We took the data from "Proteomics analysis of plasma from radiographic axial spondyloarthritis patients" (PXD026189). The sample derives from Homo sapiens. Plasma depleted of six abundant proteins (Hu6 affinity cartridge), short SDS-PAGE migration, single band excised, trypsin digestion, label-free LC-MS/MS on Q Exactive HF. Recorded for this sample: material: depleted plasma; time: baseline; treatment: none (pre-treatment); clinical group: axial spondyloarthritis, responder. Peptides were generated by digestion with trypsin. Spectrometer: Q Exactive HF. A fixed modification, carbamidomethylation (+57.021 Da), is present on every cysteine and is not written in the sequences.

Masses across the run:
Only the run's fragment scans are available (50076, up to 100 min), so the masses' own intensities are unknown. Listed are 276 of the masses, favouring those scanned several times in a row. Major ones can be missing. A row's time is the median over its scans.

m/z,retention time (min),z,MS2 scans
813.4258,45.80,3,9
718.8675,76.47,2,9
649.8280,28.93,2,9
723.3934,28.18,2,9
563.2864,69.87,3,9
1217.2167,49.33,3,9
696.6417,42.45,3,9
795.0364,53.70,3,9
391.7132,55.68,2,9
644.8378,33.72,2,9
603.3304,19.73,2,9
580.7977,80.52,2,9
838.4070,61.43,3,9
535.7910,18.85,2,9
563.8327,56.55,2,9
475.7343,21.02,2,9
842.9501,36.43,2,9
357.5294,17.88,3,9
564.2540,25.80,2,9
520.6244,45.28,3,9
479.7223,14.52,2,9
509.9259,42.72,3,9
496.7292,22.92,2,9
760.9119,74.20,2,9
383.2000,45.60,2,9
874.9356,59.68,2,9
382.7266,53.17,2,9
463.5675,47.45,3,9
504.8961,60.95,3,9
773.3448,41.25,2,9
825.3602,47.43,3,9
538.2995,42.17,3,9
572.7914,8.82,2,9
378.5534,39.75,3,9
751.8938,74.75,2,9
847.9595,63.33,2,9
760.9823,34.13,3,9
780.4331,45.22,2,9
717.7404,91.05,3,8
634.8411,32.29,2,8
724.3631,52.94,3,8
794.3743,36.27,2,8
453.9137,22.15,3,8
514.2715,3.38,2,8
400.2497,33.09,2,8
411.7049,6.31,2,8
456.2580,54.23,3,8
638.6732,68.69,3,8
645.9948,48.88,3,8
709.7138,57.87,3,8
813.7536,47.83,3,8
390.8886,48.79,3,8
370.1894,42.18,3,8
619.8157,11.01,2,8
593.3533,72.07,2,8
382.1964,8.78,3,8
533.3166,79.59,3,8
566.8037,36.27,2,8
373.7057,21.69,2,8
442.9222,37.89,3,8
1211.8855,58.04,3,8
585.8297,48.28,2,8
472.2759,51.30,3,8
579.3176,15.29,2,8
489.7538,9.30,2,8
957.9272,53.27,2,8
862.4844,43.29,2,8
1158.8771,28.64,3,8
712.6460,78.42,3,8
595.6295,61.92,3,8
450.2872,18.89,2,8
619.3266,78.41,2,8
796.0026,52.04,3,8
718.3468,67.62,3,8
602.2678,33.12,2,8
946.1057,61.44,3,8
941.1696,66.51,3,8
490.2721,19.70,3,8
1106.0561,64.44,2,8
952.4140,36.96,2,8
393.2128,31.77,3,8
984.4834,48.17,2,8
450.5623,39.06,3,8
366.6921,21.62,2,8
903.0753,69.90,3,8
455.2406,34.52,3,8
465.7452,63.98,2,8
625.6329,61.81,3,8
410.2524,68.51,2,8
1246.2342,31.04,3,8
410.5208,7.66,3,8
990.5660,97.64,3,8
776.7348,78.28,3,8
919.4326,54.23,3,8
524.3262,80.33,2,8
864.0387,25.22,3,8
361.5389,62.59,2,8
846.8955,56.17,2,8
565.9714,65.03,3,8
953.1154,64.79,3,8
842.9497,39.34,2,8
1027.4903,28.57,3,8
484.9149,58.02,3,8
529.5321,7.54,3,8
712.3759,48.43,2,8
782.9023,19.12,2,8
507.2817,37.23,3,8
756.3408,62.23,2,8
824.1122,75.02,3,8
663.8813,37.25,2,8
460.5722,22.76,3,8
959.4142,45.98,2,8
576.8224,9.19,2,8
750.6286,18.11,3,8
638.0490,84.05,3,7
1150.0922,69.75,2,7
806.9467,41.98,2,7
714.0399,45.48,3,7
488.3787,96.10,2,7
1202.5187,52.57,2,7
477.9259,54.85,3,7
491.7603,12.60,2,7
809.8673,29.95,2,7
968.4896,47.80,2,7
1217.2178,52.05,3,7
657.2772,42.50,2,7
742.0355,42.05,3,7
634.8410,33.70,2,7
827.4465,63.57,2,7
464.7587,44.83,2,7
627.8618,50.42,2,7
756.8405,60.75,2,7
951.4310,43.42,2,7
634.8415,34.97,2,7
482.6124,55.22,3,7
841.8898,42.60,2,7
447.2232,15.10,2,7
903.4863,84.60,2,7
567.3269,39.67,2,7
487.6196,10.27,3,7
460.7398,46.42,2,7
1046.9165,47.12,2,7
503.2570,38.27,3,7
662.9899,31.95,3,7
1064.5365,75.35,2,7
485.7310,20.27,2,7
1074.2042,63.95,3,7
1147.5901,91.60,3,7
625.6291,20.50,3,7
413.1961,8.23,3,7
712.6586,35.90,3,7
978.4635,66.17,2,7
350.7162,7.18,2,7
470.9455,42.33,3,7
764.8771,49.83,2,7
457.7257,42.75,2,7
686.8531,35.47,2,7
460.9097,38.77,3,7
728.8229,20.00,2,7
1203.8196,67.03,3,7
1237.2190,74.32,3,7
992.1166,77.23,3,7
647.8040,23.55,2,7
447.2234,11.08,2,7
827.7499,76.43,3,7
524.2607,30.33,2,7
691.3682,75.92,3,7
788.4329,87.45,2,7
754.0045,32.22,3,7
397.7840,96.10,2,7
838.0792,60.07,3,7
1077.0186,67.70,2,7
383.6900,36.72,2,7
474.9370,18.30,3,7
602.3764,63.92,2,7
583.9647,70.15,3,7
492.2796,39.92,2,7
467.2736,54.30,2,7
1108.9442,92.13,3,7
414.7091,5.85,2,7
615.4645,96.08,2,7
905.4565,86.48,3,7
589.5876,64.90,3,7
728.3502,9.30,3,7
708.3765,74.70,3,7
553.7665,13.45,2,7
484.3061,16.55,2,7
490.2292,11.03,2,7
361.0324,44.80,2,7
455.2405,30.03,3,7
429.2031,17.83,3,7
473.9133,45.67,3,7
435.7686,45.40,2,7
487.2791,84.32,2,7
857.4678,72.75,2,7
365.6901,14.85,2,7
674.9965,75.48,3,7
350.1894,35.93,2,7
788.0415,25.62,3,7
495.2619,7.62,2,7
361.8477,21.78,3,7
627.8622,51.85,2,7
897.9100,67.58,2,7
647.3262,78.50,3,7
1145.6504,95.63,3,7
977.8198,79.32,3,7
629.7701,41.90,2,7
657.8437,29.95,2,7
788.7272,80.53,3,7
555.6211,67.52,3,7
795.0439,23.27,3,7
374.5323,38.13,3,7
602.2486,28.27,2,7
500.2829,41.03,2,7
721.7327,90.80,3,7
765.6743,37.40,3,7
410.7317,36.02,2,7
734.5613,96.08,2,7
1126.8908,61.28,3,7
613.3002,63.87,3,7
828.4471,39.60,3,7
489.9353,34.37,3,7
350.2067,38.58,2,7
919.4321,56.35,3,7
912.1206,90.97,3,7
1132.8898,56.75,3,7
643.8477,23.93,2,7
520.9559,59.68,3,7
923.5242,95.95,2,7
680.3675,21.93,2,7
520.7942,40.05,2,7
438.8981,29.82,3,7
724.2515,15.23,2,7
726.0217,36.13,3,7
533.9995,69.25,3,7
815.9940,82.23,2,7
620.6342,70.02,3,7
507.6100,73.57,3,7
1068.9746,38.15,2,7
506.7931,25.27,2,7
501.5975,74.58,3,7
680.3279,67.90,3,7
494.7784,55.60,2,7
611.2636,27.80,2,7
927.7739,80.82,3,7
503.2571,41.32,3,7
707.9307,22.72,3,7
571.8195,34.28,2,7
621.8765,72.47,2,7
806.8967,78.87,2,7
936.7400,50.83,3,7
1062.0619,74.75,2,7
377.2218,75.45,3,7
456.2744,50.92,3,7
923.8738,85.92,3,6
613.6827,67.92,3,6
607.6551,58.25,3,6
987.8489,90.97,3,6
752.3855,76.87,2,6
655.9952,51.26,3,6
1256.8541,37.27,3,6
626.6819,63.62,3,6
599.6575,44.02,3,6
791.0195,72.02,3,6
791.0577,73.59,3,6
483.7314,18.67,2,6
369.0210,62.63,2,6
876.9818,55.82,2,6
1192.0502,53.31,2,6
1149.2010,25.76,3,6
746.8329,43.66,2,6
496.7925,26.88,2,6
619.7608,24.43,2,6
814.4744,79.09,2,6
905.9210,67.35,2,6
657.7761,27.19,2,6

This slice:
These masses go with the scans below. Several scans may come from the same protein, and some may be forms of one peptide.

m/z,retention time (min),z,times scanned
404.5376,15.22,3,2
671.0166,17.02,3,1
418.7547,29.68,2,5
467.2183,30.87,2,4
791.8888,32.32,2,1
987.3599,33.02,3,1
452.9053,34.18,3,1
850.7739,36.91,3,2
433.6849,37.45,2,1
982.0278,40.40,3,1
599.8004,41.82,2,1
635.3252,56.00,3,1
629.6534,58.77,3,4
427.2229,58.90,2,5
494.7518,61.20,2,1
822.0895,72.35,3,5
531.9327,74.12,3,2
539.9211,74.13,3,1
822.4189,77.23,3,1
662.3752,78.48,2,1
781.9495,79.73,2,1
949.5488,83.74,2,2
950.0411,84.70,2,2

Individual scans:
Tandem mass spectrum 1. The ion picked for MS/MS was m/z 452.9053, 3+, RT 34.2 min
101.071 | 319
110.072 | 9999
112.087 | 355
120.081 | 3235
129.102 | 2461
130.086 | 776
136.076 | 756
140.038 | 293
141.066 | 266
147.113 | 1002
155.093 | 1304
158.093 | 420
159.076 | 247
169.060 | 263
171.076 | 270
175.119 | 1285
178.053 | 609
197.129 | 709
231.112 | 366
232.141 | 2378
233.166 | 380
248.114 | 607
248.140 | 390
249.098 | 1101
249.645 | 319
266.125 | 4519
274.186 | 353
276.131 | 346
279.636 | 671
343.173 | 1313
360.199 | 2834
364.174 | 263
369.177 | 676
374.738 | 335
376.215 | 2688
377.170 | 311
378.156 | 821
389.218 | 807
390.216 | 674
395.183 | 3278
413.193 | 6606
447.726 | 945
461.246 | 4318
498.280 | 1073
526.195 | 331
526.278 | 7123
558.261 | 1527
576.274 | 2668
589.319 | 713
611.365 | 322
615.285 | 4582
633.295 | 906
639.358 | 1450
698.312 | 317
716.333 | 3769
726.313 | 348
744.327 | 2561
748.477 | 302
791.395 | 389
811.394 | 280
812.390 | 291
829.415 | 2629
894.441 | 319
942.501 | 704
Identified fragments:
immonium H: 110.07
b2(2+): 129.10
y1-NH3: 130.09
y1: 147.11
y4: 376.22
b7(2+): 447.73
b7: 894.44
Sequence: KKHEWANSATGK (probable, 85%)

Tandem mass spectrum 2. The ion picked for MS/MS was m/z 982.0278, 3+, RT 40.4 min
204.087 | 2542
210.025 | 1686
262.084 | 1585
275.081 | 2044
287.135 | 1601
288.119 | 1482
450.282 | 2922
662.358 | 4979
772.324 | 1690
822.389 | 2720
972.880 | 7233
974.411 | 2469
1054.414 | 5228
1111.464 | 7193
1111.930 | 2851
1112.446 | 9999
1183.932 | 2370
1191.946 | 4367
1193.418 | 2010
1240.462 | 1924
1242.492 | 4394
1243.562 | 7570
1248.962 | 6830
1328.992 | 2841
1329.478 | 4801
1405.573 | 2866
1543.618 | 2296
Identified fragments:
internal TC: 262.08
internal CN: 275.08
b3: 288.12
y3: 450.28
y5: 662.36
y6: 822.39
y14(2+): 972.88
y15(2+): 1054.41
y8: 1111.46
y16(2+): 1111.93
y17(2+): 1191.95
y18-NH3(2+): 1240.46
y9: 1242.49
y18(2+): 1248.96
y19(2+): 1328.99
y10: 1405.57
Sequence: DATCNCDYNCQHYMECCPDFKR (confident, 99%)

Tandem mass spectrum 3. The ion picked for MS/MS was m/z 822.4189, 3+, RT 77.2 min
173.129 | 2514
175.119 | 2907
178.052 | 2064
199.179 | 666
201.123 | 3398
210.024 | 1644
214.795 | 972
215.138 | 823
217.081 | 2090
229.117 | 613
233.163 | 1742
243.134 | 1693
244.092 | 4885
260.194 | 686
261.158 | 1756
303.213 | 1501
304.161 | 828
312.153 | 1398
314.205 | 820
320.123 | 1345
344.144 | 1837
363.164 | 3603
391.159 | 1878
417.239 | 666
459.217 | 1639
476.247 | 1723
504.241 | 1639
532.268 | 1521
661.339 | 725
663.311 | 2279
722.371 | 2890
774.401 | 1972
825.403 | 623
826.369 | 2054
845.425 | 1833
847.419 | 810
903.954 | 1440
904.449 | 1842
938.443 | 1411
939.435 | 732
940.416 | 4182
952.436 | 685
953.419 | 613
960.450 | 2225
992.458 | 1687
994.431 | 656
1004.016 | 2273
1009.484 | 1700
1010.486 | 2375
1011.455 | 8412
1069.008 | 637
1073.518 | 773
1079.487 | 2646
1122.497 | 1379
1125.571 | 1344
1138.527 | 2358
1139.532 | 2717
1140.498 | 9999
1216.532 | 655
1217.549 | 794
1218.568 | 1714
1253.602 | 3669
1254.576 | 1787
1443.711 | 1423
Identified fragments:
b2: 217.08
y2: 260.19
b3-H2O: 312.15
y3-NH3: 314.21
y12(2+): 722.37
y14(2+): 847.42
y15(2+): 903.95
y15(2+) iso1: 904.45
y17(2+): 1004.02
Sequence: TN(+0.98)LESILSYPKDFTCVHQALK (likely, 80%)

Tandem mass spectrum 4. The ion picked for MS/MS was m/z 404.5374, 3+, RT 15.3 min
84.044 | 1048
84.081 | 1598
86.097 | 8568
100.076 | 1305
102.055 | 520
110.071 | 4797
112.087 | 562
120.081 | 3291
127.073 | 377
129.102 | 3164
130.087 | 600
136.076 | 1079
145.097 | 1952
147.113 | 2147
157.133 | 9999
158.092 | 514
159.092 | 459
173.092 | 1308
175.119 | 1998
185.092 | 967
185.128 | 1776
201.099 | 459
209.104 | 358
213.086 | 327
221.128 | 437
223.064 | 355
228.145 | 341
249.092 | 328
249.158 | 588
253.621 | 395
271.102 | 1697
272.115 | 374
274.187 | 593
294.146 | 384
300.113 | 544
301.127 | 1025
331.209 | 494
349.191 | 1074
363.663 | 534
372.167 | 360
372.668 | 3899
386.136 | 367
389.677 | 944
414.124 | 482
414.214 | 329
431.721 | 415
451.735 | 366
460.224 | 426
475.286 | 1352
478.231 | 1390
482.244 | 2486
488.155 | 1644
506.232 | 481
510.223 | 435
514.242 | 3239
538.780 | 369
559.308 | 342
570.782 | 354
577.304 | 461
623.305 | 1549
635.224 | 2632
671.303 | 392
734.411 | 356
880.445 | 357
Identified fragments:
immonium E-H2O: 84.04
immonium K-NH3: 84.08
immonium L/I: 86.10
immonium E: 102.06
y1-H2O: 129.10
y1-NH3: 130.09
y1: 147.11
a2: 157.13
b2: 185.13
y7-H2O(2+): 431.72
y8-CH4SO(2+): 482.24
y4: 510.22
y8(2+): 514.24
y5-CH4SO: 559.31
y9(2+): 570.78
y5: 623.31
y7: 880.45
Sequence: AIM(+15.99)EKLEM(+15.99)SK (confident, 99%)

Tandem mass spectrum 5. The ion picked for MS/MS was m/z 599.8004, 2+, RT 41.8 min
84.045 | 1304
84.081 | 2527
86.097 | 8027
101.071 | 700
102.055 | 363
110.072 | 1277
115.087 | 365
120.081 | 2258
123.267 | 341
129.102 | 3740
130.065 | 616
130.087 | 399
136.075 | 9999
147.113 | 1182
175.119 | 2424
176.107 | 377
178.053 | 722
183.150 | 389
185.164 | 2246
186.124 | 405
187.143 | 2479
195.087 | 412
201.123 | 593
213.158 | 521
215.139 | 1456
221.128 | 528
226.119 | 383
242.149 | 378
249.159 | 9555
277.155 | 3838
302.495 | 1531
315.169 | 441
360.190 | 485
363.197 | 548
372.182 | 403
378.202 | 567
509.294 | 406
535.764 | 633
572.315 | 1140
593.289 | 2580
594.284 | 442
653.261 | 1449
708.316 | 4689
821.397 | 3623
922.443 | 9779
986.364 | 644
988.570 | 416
Identified fragments:
immonium E-H2O: 84.05
immonium L/I: 86.10
immonium E: 102.06
immonium Y: 136.08
y1: 175.12
internal LT-CO: 187.14
internal LT: 215.14
a2: 249.16
b2: 277.16
b3-H2O: 360.19
y3: 363.20
b3: 378.20
y5: 593.29
y6: 708.32
y7: 821.40
y8: 922.44
Sequence: YLTLN(+0.98)TESTR (probable, 90%)

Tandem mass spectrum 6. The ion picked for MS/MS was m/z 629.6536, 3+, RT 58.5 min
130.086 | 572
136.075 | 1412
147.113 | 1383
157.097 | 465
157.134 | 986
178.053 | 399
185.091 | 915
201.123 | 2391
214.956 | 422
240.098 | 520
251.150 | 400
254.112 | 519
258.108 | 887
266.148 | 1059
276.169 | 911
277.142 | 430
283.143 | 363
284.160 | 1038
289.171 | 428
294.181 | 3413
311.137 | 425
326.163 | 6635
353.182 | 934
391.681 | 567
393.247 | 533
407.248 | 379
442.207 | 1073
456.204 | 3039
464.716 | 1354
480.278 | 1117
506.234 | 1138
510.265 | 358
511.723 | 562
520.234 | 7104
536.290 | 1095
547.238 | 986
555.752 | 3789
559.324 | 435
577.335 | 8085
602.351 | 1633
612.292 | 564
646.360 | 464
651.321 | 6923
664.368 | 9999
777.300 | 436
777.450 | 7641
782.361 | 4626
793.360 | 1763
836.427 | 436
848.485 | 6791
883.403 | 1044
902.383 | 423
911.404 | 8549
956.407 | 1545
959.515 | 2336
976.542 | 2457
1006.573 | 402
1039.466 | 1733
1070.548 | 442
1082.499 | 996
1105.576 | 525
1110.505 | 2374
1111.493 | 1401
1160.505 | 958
Identified fragments:
y1-NH3: 130.09
y1: 147.11
internal SP-CO: 157.10
internal SP: 185.09
internal LS: 201.12
internal EQ-H2O: 240.10
internal EQ: 258.11
internal PSV-H2O: 266.15
y2-H2O: 276.17
b2-NH3: 277.14
internal PSV: 284.16
y5(2+): 289.17
y2: 294.18
b5(2+): 326.16
b6(2+): 391.68
y3: 393.25
b3: 407.25
b7(2+): 456.20
y4: 480.28
b8-NH3(2+): 511.72
b8(2+): 520.23
b4: 536.29
b9-NH3(2+): 547.24
b9(2+): 555.75
y5-H2O: 559.32
y5: 577.34
b10(2+): 612.29
y6-H2O: 646.36
b5: 651.32
y6: 664.37
y7: 777.45
b6: 782.36
y8: 848.49
a7: 883.40
b7: 911.40
y9-NH3: 959.52
y9: 976.54
b8: 1039.47
a9: 1082.50
y10: 1105.58
b9: 1110.51
Sequence: HRLEDMEQALSPSVFK (confident, 99%)

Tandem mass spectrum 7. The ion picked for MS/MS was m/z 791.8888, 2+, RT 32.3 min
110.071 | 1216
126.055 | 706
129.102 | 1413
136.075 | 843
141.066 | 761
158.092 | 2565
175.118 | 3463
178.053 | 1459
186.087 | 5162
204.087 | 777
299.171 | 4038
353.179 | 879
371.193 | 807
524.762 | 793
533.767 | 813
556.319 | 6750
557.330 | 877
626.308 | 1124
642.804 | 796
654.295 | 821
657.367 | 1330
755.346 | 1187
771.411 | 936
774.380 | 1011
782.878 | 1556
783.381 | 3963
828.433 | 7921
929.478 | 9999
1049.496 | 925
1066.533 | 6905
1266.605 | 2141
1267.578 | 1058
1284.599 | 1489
Identified fragments:
immonium H: 110.07
a2: 158.09
y1: 175.12
b2: 186.09
b3: 299.17
y10-H2O(2+): 524.76
y10(2+): 533.77
y5: 556.32
y11(2+): 642.80
b5: 654.30
y6: 657.37
b6: 755.35
y7: 771.41
prec-H2O(2+): 782.88
prec-NH3(2+): 783.38
y8: 828.43
y9: 929.48
y10-NH3: 1049.50
y10: 1066.53
y11-H2O: 1266.61
y11-NH3: 1267.58
y11: 1284.60
Sequence: NALW(+31.99)HTGNTPGQVR (probable, 90%)

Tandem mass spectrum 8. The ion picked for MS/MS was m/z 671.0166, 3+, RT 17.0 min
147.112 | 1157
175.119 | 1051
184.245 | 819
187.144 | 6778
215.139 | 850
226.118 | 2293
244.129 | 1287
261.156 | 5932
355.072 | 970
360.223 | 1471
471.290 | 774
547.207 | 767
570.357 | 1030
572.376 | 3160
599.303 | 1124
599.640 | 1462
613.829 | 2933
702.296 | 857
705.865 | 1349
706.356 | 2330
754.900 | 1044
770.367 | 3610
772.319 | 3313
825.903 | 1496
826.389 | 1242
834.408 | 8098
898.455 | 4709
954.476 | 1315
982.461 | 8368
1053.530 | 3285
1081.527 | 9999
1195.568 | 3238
Identified fragments:
y1: 175.12
a2: 187.14
b2: 215.14
b4: 471.29
y14(3+): 599.30
y14(3+) iso1: 599.64
y11(2+): 705.87
y12(2+): 770.37
y13-NH3(2+): 825.90
y13(2+): 834.41
y14(2+): 898.46
Sequence: TLKQEEETHIRNEQVR isolated at M+1 (probable, 90%)

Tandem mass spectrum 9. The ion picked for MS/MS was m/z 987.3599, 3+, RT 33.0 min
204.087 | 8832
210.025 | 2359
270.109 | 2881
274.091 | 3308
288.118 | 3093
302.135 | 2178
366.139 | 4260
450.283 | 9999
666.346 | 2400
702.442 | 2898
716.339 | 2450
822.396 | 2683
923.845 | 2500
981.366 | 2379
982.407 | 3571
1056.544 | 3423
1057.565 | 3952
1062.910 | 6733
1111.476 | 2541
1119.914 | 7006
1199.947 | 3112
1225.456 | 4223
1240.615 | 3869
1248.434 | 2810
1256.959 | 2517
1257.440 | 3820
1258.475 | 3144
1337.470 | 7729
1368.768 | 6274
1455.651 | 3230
Compared with scan 2, this peptide measures about 16.00 Da heavier. Recurring here: that scan's b3, y3, y6 and y8. Shifted by that mass, divided by the ion's charge: scan 2's y16(2+) to 1119.91, y17(2+) to 1199.95, y18(2+) to 1256.96.
Identified fragments:
b3-H2O: 270.11
b3: 288.12
y3: 450.28
y6: 822.40
y13(2+): 923.85
prec-H2O(3+): 981.37
y7: 982.41
y8: 1111.48
y16(2+): 1119.91
y17(2+): 1199.95
y18-NH3(2+): 1248.43
y18(2+): 1256.96
Sequence: DATCNCDYNCQHYM(+15.99)ECCPDFKR (probable, 90%)

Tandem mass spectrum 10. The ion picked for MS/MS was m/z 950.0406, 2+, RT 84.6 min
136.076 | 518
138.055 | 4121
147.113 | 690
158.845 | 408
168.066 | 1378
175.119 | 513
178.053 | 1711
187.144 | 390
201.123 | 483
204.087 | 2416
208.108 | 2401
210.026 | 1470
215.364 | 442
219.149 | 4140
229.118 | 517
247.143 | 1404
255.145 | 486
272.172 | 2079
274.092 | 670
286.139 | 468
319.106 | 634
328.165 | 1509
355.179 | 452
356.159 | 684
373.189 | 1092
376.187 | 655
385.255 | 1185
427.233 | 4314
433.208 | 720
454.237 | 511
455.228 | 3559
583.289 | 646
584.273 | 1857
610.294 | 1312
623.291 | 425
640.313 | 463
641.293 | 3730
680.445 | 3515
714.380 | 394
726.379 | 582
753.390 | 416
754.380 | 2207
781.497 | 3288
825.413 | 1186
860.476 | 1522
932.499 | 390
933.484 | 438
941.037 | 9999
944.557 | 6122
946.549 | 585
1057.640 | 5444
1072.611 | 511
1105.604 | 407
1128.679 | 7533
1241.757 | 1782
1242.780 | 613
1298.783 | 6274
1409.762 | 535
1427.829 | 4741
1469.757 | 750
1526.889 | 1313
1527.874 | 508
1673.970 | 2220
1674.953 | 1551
Identified fragments:
immonium Y: 136.08
y1: 175.12
internal VQ(+0.98)-CO: 201.12
b2-H2O: 208.11
internal FV-CO: 219.15
internal VQ(+0.98): 229.12
internal FV: 247.14
y2-NH3: 255.15
y2: 272.17
internal VQ(+0.98)G: 286.14
b3-H2O: 355.18
b3-NH3: 356.16
b3: 373.19
internal FVQ(+0.98): 376.19
y3: 385.26
internal FVQ(+0.98)G: 433.21
b4-NH3: 455.23
b5-H2O: 583.29
b5-NH3: 584.27
b6-H2O: 640.31
b6-NH3: 641.29
y6: 680.45
b7-H2O: 753.39
b7-NH3: 754.38
y7: 781.50
b8-NH3: 825.41
prec-H2O(2+): 941.04
y8: 944.56
y9: 1057.64
y10: 1128.68
y11: 1241.76
y12: 1298.78
y13: 1427.83
y14: 1526.89
y15: 1673.97
Sequence: QPFVQ(+0.98)GLALYTPVVLPR (confident, 99%)

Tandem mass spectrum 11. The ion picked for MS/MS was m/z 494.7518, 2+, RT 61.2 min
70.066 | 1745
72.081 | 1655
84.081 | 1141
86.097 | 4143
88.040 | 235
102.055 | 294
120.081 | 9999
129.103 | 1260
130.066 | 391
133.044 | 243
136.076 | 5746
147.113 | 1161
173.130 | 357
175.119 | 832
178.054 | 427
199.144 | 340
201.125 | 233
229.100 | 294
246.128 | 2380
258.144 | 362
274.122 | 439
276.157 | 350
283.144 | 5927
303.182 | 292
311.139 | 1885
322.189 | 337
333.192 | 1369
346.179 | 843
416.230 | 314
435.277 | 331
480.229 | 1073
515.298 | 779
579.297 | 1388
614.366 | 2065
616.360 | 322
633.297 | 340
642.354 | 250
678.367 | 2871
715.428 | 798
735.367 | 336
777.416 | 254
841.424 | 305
Identified fragments:
immonium V: 72.08
immonium K-NH3: 84.08
immonium F: 120.08
y1-H2O: 129.10
immonium Y: 136.08
y1: 147.11
internal VV: 199.14
a2: 283.14
b2: 311.14
y2: 333.19
internal VVM(+15.99): 346.18
y3-CH4SO: 416.23
y3: 480.23
y4-CH4SO: 515.30
y4: 579.30
y5-CH4SO: 614.37
y5: 678.37
y6: 841.42
Sequence: FYVVM(+15.99)WK (confident, 99%)

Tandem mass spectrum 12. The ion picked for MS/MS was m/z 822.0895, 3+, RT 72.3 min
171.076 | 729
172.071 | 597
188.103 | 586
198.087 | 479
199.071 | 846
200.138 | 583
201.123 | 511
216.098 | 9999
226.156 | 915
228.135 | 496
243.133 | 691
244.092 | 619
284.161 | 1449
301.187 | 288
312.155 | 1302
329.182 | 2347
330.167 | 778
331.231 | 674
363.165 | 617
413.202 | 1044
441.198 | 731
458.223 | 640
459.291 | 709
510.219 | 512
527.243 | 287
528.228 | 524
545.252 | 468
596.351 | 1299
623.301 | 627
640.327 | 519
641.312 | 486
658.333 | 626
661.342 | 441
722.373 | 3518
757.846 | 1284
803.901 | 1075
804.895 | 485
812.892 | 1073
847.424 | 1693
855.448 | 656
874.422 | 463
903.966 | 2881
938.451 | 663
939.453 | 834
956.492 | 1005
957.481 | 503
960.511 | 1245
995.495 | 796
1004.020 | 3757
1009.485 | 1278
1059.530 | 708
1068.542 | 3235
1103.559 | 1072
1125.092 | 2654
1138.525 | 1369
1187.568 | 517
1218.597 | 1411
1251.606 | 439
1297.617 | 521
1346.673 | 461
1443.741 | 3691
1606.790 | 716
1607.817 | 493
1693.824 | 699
Identified fragments:
a2: 188.10
b2-H2O: 198.09
b2-NH3: 199.07
internal NL-CO: 200.14
internal SI: 201.12
b2: 216.10
internal PK: 226.16
internal NL: 228.14
internal LE: 243.13
a3: 301.19
b3-NH3: 312.16
b3: 329.18
internal LES: 330.17
y3: 331.23
b4-NH3: 441.20
b4: 458.22
y4: 459.29
b5-H2O: 527.24
b5-NH3: 528.23
b5: 545.25
y5: 596.35
b6-H2O: 640.33
b6-NH3: 641.31
b6: 658.33
y12(2+): 722.37
y13(2+): 803.90
y14(2+): 847.42
y7: 855.45
y15(2+): 903.97
y8-NH3: 939.45
y8: 956.49
y16(2+): 960.51
y17-NH3(2+): 995.50
y17(2+): 1004.02
y18-H2O(2+): 1059.53
y18(2+): 1068.54
y9: 1103.56
y19(2+): 1125.09
y10: 1218.60
y11: 1346.67
y12: 1443.74
y13: 1606.79
y14: 1693.82
Sequence: TNLESILSYPKDFTCVHQALK (confident, 99%)

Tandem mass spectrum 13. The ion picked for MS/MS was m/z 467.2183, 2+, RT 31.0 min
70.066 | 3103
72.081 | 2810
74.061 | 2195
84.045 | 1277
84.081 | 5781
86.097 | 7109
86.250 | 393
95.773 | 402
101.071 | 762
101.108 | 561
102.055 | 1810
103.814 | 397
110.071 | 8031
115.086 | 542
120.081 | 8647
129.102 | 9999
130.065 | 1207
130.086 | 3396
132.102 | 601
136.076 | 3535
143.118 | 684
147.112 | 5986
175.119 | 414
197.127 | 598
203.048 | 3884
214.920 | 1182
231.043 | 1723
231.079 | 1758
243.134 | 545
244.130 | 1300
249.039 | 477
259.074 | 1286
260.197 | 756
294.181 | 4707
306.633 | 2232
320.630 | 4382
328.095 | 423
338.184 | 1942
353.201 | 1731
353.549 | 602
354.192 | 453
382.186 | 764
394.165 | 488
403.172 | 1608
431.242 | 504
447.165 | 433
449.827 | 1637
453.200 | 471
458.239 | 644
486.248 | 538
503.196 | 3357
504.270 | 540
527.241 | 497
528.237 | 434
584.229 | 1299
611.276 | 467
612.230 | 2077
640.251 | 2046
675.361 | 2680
Identified fragments:
immonium P: 70.07
immonium K-NH3: 84.08
immonium K: 101.11
immonium H: 110.07
immonium F: 120.08
y1-H2O: 129.10
y1-NH3: 130.09
y1: 147.11
a2: 231.08
b2: 259.07
y2: 294.18
b5(2+): 320.63
y5(2+): 338.18
internal PFH: 382.19
b6(2+): 394.17
y3: 431.24
b4: 503.20
b5: 640.25
y5: 675.36
Sequence: M(+15.99)E(-18.01)PFHFK (probable, 90%)

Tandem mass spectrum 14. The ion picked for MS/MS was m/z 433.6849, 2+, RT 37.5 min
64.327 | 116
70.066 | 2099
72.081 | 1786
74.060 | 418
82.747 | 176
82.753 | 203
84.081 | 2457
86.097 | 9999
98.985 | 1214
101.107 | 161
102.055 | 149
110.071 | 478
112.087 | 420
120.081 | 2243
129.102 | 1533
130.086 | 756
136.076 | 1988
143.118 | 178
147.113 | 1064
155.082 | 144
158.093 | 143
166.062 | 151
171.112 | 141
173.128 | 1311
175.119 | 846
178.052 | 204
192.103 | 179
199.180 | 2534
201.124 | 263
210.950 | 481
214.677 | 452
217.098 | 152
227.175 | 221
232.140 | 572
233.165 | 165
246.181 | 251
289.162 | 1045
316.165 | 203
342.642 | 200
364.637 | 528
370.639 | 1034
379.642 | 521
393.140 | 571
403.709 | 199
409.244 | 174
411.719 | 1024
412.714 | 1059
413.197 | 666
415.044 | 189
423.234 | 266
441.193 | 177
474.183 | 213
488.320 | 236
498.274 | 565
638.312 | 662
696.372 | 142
Identified fragments: -
Sequence: unidentified

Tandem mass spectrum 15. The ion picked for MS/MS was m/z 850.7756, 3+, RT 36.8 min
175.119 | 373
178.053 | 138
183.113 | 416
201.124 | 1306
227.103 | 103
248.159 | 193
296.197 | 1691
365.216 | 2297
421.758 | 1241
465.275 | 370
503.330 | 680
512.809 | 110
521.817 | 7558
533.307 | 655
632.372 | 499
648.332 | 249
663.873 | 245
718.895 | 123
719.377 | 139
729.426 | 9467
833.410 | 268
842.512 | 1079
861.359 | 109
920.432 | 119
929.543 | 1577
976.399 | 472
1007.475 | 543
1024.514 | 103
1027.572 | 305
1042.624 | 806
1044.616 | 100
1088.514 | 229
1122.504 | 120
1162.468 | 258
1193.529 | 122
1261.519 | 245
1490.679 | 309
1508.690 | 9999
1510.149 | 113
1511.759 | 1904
Identified fragments: -
Sequence: no reliable match

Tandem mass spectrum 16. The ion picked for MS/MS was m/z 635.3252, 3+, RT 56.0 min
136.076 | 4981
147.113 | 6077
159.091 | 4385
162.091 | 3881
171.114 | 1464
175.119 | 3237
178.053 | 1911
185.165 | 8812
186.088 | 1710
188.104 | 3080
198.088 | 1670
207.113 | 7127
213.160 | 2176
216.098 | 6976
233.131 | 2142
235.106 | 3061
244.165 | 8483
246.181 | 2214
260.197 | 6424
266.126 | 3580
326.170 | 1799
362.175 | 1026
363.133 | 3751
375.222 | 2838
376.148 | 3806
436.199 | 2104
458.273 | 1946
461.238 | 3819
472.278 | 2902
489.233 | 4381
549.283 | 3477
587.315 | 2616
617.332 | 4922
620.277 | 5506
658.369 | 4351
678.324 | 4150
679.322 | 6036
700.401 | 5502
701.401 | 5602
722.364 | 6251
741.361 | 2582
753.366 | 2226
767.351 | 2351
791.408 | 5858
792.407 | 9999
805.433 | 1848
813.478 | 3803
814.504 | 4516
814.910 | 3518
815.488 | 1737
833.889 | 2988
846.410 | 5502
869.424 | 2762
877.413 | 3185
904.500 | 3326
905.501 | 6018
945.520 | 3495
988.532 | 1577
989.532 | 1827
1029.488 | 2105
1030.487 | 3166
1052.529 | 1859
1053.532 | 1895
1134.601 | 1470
Identified fragments:
immonium W: 159.09
y1: 175.12
a2: 185.17
b2: 213.16
y6-CH4SO: 658.37
y6: 722.36
y12(2+): 753.37
y7-CH4SO: 805.43
y13(2+): 846.41
y7: 869.42
y9: 1134.60
Sequence: VLWDQQHKFPVFM(+15.99)GR (likely, 80%)

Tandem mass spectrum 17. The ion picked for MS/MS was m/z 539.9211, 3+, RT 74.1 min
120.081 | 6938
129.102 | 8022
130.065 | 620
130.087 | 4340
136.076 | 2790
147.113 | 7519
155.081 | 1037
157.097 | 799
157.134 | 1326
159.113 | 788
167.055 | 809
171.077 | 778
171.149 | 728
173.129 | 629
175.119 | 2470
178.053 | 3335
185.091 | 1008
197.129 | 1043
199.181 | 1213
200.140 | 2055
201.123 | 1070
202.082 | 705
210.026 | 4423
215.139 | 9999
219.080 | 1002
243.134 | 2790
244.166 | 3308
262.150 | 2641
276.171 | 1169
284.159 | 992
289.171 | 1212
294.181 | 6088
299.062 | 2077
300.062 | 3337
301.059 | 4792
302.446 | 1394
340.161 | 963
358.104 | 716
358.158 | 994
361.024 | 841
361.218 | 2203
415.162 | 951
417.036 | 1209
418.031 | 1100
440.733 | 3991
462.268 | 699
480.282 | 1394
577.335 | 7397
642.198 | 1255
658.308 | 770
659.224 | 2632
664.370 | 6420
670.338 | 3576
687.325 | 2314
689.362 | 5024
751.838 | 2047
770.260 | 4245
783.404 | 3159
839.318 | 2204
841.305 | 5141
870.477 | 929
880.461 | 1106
Compared with scan 6, the neutral mass is about 269.20 Da lighter. The peaks in common include that scan's y1, y2, y4, y5, y5(2+) and y6. Shifted by that mass: scan 6's b7 to 642.20 (b5 here), b8 to 770.26 (b6 here), b9 to 841.31 (b7 here).
Identified fragments:
immonium F: 120.08
y1-H2O: 129.10
y1-NH3: 130.09
y1: 147.11
internal SP-CO: 157.10
internal LS-CO: 173.13
internal SP: 185.09
y3(2+): 197.13
internal LS: 201.12
a2: 215.14
b2: 243.13
y2-H2O: 276.17
internal PSV: 284.16
y5(2+): 289.17
y2: 294.18
b3: 358.16
y4-H2O: 462.27
y4: 480.28
y5: 577.34
b5: 642.20
y6: 664.37
b6: 770.26
b7: 841.31
Sequence: LEDMEQALSPSVFK + an aluminium ion in place of three protons (+23.958 Da) (site open) (probable, 90%)

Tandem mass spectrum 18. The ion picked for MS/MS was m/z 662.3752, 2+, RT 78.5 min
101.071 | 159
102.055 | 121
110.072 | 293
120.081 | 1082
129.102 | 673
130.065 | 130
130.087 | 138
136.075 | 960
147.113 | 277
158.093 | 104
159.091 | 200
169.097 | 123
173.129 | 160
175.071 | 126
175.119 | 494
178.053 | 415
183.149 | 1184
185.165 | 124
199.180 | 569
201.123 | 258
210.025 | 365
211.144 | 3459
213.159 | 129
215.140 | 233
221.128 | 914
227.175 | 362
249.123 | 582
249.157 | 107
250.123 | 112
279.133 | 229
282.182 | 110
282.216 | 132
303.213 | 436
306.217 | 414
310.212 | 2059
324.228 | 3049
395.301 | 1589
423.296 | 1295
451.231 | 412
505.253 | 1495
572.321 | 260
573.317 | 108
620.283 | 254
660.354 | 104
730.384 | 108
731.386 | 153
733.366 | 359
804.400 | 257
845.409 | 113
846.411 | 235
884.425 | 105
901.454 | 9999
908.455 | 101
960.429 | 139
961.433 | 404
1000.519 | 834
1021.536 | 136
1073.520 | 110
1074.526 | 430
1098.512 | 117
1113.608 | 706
Identified fragments:
y1-NH3: 158.09
internal PA: 169.10
y1: 175.12
a2: 183.15
internal LV-CO: 185.17
b2: 211.14
internal LV: 213.16
internal PAL: 282.18
b3-H2O: 306.22
internal PLV: 310.21
b3: 324.23
a4: 395.30
b4: 423.30
y8(2+): 451.23
y4: 505.25
y5: 620.28
y6: 733.37
y7: 804.40
y8-NH3: 884.43
y8: 901.45
y9: 1000.52
y10: 1113.61
Sequence: LPLVPALDGCLR (confident, 99%)

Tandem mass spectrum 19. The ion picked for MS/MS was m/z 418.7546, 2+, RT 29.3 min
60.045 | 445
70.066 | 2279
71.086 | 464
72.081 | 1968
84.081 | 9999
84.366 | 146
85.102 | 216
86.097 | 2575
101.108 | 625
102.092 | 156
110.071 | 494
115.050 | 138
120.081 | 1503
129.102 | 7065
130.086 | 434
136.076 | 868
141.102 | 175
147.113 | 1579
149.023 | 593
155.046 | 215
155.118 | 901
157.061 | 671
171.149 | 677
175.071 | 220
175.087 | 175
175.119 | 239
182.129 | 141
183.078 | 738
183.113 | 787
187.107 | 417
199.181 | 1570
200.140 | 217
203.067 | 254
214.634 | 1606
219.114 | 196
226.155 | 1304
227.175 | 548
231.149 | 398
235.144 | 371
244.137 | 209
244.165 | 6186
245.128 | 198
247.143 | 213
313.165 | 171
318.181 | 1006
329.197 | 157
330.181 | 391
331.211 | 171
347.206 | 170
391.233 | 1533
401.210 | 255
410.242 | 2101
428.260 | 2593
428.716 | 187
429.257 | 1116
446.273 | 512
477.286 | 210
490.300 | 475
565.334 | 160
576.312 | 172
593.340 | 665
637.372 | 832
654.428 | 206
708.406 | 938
Identified fragments:
immonium P: 70.07
immonium V: 72.08
immonium K-NH3: 84.08
a1: 101.11
immonium F: 120.08
y1-H2O: 129.10
y1-NH3: 130.09
y1: 147.11
b2-H2O: 182.13
b2-NH3: 183.11
b2: 200.14
b4-H2O(2+): 214.63
internal AF: 219.11
y2-H2O: 226.16
y2: 244.17
internal FP: 245.13
internal FV: 247.14
internal AFV: 318.18
b3-H2O: 329.20
b3-NH3: 330.18
b3: 347.21
y3: 391.23
prec-NH3(2+): 410.24
b4-H2O: 428.26
b4: 446.27
y4: 490.30
b5-NH3: 576.31
b5: 593.34
y5: 637.37
y6: 708.41
Sequence: KAFVFPK (confident, 99%)

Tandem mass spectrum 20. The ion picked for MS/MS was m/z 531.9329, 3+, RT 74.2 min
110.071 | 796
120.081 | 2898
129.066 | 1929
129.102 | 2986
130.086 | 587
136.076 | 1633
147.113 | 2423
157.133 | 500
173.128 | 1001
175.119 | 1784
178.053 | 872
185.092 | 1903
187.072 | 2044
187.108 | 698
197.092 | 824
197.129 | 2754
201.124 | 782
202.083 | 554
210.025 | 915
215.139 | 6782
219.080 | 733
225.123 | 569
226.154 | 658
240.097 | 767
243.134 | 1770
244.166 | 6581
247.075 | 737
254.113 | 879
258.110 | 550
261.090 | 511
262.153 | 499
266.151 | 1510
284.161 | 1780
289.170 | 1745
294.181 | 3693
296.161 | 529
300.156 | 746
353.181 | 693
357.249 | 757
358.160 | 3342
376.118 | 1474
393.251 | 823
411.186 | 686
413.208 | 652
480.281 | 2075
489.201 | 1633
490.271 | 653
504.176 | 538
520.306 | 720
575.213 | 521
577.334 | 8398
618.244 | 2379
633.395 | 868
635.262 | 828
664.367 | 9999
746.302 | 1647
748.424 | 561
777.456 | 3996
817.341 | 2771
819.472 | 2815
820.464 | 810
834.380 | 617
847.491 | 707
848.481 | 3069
Relative to scan 17, this peptide measures about 23.96 Da lighter. The peaks in common include that scan's b3, y1, y2, y3(2+), y4, y5, y5(2+) and y6. Moved by the same mass: scan 17's b5 to 618.24, b6 to 746.30, b7 to 817.34.
Identified fragments:
immonium F: 120.08
y1-H2O: 129.10
y1-NH3: 130.09
y1: 147.11
internal LS-CO: 173.13
internal SP: 185.09
internal SV: 187.11
y3(2+): 197.13
internal LS: 201.12
a2: 215.14
internal DM-CO: 219.08
b2-H2O: 225.12
internal EQ-H2O: 240.10
b2: 243.13
internal DM: 247.08
internal EQ: 258.11
internal ME: 261.09
internal PSV-H2O: 266.15
internal PSV: 284.16
y5(2+): 289.17
y2: 294.18
b3: 358.16
internal EDM: 376.12
y3: 393.25
y4: 480.28
b4: 489.20
internal DMEQ: 504.18
y5: 577.33
b5: 618.24
y6: 664.37
b6: 746.30
y7: 777.46
b7: 817.34
y8: 848.48
Sequence: LEDMEQALSPSVFK (confident, 99%)

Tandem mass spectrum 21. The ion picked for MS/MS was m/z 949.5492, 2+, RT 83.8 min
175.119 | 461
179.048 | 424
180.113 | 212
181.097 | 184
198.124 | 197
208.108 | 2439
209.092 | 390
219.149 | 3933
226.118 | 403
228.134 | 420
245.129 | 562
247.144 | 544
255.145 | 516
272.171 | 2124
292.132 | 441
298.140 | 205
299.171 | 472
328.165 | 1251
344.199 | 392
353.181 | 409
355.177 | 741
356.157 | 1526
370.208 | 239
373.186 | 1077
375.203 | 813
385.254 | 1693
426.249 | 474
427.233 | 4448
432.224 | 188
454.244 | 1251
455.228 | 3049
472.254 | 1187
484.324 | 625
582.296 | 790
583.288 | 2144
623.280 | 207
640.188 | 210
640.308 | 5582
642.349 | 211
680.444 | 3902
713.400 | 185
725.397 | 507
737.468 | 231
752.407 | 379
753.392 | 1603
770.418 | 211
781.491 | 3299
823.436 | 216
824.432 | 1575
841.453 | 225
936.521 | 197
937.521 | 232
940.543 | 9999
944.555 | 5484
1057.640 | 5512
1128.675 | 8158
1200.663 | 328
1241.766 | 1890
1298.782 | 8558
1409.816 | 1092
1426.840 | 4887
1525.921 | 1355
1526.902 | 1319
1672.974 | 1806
Relative to scan 10, this peptide measures about 0.98 Da lighter. The peaks in common include that scan's y3, y6, y7, y8, y9, y10, y11 and y12. Moved by the same mass: scan 10's y13 to 1426.84, y15 to 1672.97.
Identified fragments:
y1: 175.12
a2: 198.12
b2-H2O: 208.11
b2-NH3: 209.09
internal FV-CO: 219.15
b2: 226.12
internal VQ: 228.13
internal PF: 245.13
internal FV: 247.14
y2-NH3: 255.15
y2: 272.17
internal QGL: 299.17
b3-H2O: 355.18
b3-NH3: 356.16
internal QGLA: 370.21
b3: 373.19
internal FVQ: 375.20
y3: 385.25
internal FVQG: 432.22
b4-H2O: 454.24
b4-NH3: 455.23
b4: 472.25
y4: 484.32
b5-H2O: 582.30
b5-NH3: 583.29
b6-NH3: 640.31
y6: 680.44
b7-H2O: 752.41
b7-NH3: 753.39
b7: 770.42
y7: 781.49
b8-NH3: 824.43
b8: 841.45
b9-H2O: 936.52
b9-H2O iso1: 937.52
prec-H2O(2+): 940.54
y8: 944.56
y9: 1057.64
y10: 1128.68
y11: 1241.77
y12: 1298.78
y13-NH3: 1409.82
y13: 1426.84
y15: 1672.97
Sequence: QPFVQGLALYTPVVLPR (confident, 99%)

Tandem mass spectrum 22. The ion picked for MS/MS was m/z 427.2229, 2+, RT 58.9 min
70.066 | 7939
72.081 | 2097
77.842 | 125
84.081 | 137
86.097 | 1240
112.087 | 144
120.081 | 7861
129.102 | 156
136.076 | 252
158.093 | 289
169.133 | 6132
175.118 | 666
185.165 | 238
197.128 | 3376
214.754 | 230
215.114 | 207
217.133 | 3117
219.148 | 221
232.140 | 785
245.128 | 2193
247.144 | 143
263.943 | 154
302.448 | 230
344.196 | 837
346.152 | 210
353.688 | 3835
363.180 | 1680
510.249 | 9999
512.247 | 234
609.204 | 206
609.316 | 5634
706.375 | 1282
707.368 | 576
Identified fragments:
immonium P: 70.07
immonium V: 72.08
immonium R-NH3: 112.09
immonium F: 120.08
y1-NH3: 158.09
internal PV-CO: 169.13
y1: 175.12
internal PV: 197.13
y2-NH3: 215.11
a2: 217.13
internal VF-CO: 219.15
y2: 232.14
b2: 245.13
internal VF: 247.14
b3: 344.20
y3-NH3: 346.15
y6(2+): 353.69
y3: 363.18
y4: 510.25
y5: 609.32
y6: 706.38
Sequence: FPVFMGR (confident, 99%)

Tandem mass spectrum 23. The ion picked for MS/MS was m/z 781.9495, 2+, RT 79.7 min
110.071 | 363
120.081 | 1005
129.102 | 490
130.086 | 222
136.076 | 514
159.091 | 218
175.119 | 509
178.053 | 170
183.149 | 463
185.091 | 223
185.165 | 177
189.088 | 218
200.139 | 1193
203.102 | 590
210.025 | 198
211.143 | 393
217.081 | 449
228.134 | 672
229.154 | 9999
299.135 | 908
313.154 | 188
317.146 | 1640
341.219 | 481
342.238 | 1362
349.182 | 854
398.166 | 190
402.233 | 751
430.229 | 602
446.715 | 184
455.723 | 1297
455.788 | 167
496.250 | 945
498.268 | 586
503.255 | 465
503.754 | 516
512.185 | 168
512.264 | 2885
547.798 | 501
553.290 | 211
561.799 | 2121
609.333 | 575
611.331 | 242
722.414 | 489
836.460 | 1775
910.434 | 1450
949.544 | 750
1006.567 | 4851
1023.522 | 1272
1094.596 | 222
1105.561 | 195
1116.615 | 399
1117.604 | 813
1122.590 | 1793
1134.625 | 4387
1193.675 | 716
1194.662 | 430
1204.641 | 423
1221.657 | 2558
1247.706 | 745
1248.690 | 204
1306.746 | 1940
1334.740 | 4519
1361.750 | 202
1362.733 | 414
Identified fragments: -
Sequence: unassigned
Some peaks fit a peptide that may have been co-isolated: TTNIQGINLLFSSR [z=2] - y1 175.12, b2 203.10, b3 317.15, y3 349.18, b4 430.23, y4 496.25, y5 609.33, y6 722.41, y7 836.46, y8 949.54, y9 1006.57, y10 1134.63, y11 1247.71, y12 1361.75

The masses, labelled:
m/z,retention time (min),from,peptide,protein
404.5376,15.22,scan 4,AIM(+15.99)EKLEM(+15.99)SK,SERPING1
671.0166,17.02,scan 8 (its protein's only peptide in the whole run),TLKQEEETHIRNEQVR isolated at M+1,PLA2G7 (rests on one peptide)
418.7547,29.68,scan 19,KAFVFPK,CRP
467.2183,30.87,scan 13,M(+15.99)E(-18.01)PFHFK,SERPING1
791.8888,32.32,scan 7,NALW(+31.99)HTGNTPGQVR,THBS1 (or a close relative)
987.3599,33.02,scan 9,DATCNCDYNCQHYM(+15.99)ECCPDFKR,PRG4
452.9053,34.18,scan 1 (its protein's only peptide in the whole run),KKHEWANSATGK,H2BN1 (rests on one peptide)
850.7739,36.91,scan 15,unknown,-
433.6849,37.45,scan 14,unknown,-
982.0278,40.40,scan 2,DATCNCDYNCQHYMECCPDFKR,PRG4
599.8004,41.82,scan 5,YLTLN(+0.98)TESTR,BCHE
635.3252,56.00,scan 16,VLWDQQHKFPVFM(+15.99)GR (uncertain),"SERPING1, if the peptide is right"
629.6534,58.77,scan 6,HRLEDMEQALSPSVFK,SERPING1
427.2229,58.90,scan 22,FPVFMGR,SERPING1
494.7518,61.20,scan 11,FYVVM(+15.99)WK,THBS1 (or a close relative)
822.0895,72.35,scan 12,TNLESILSYPKDFTCVHQALK,SERPING1
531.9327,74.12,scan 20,LEDMEQALSPSVFK,SERPING1
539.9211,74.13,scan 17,LEDMEQALSPSVFK + an aluminium ion in place of three protons (+23.958 Da) (site open),SERPING1
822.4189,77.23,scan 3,TN(+0.98)LESILSYPKDFTCVHQALK (uncertain),"SERPING1, if the peptide is right"
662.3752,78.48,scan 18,LPLVPALDGCLR,SHBG
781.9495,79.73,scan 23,unknown,-
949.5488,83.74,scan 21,QPFVQGLALYTPVVLPR,AGT
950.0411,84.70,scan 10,QPFVQ(+0.98)GLALYTPVVLPR,AGT

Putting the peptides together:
- Scans 4, 6, 12, 13, 17, 20 and 22: 6 peptides of Plasma protease C1 inhibitor (SERPING1, P05155). These scans cover residues 191-211, 310-316, 365-390 and 488-494 of its 500 residues. Scans 3 and 16 may belong here too.
- Scans 7 and 11: 2 peptides of Thrombospondin-1 (THBS1, P07996). These scans cover residues 1035-1041 and 1078-1091 of its 1170 residues. Each could also come from a close relative.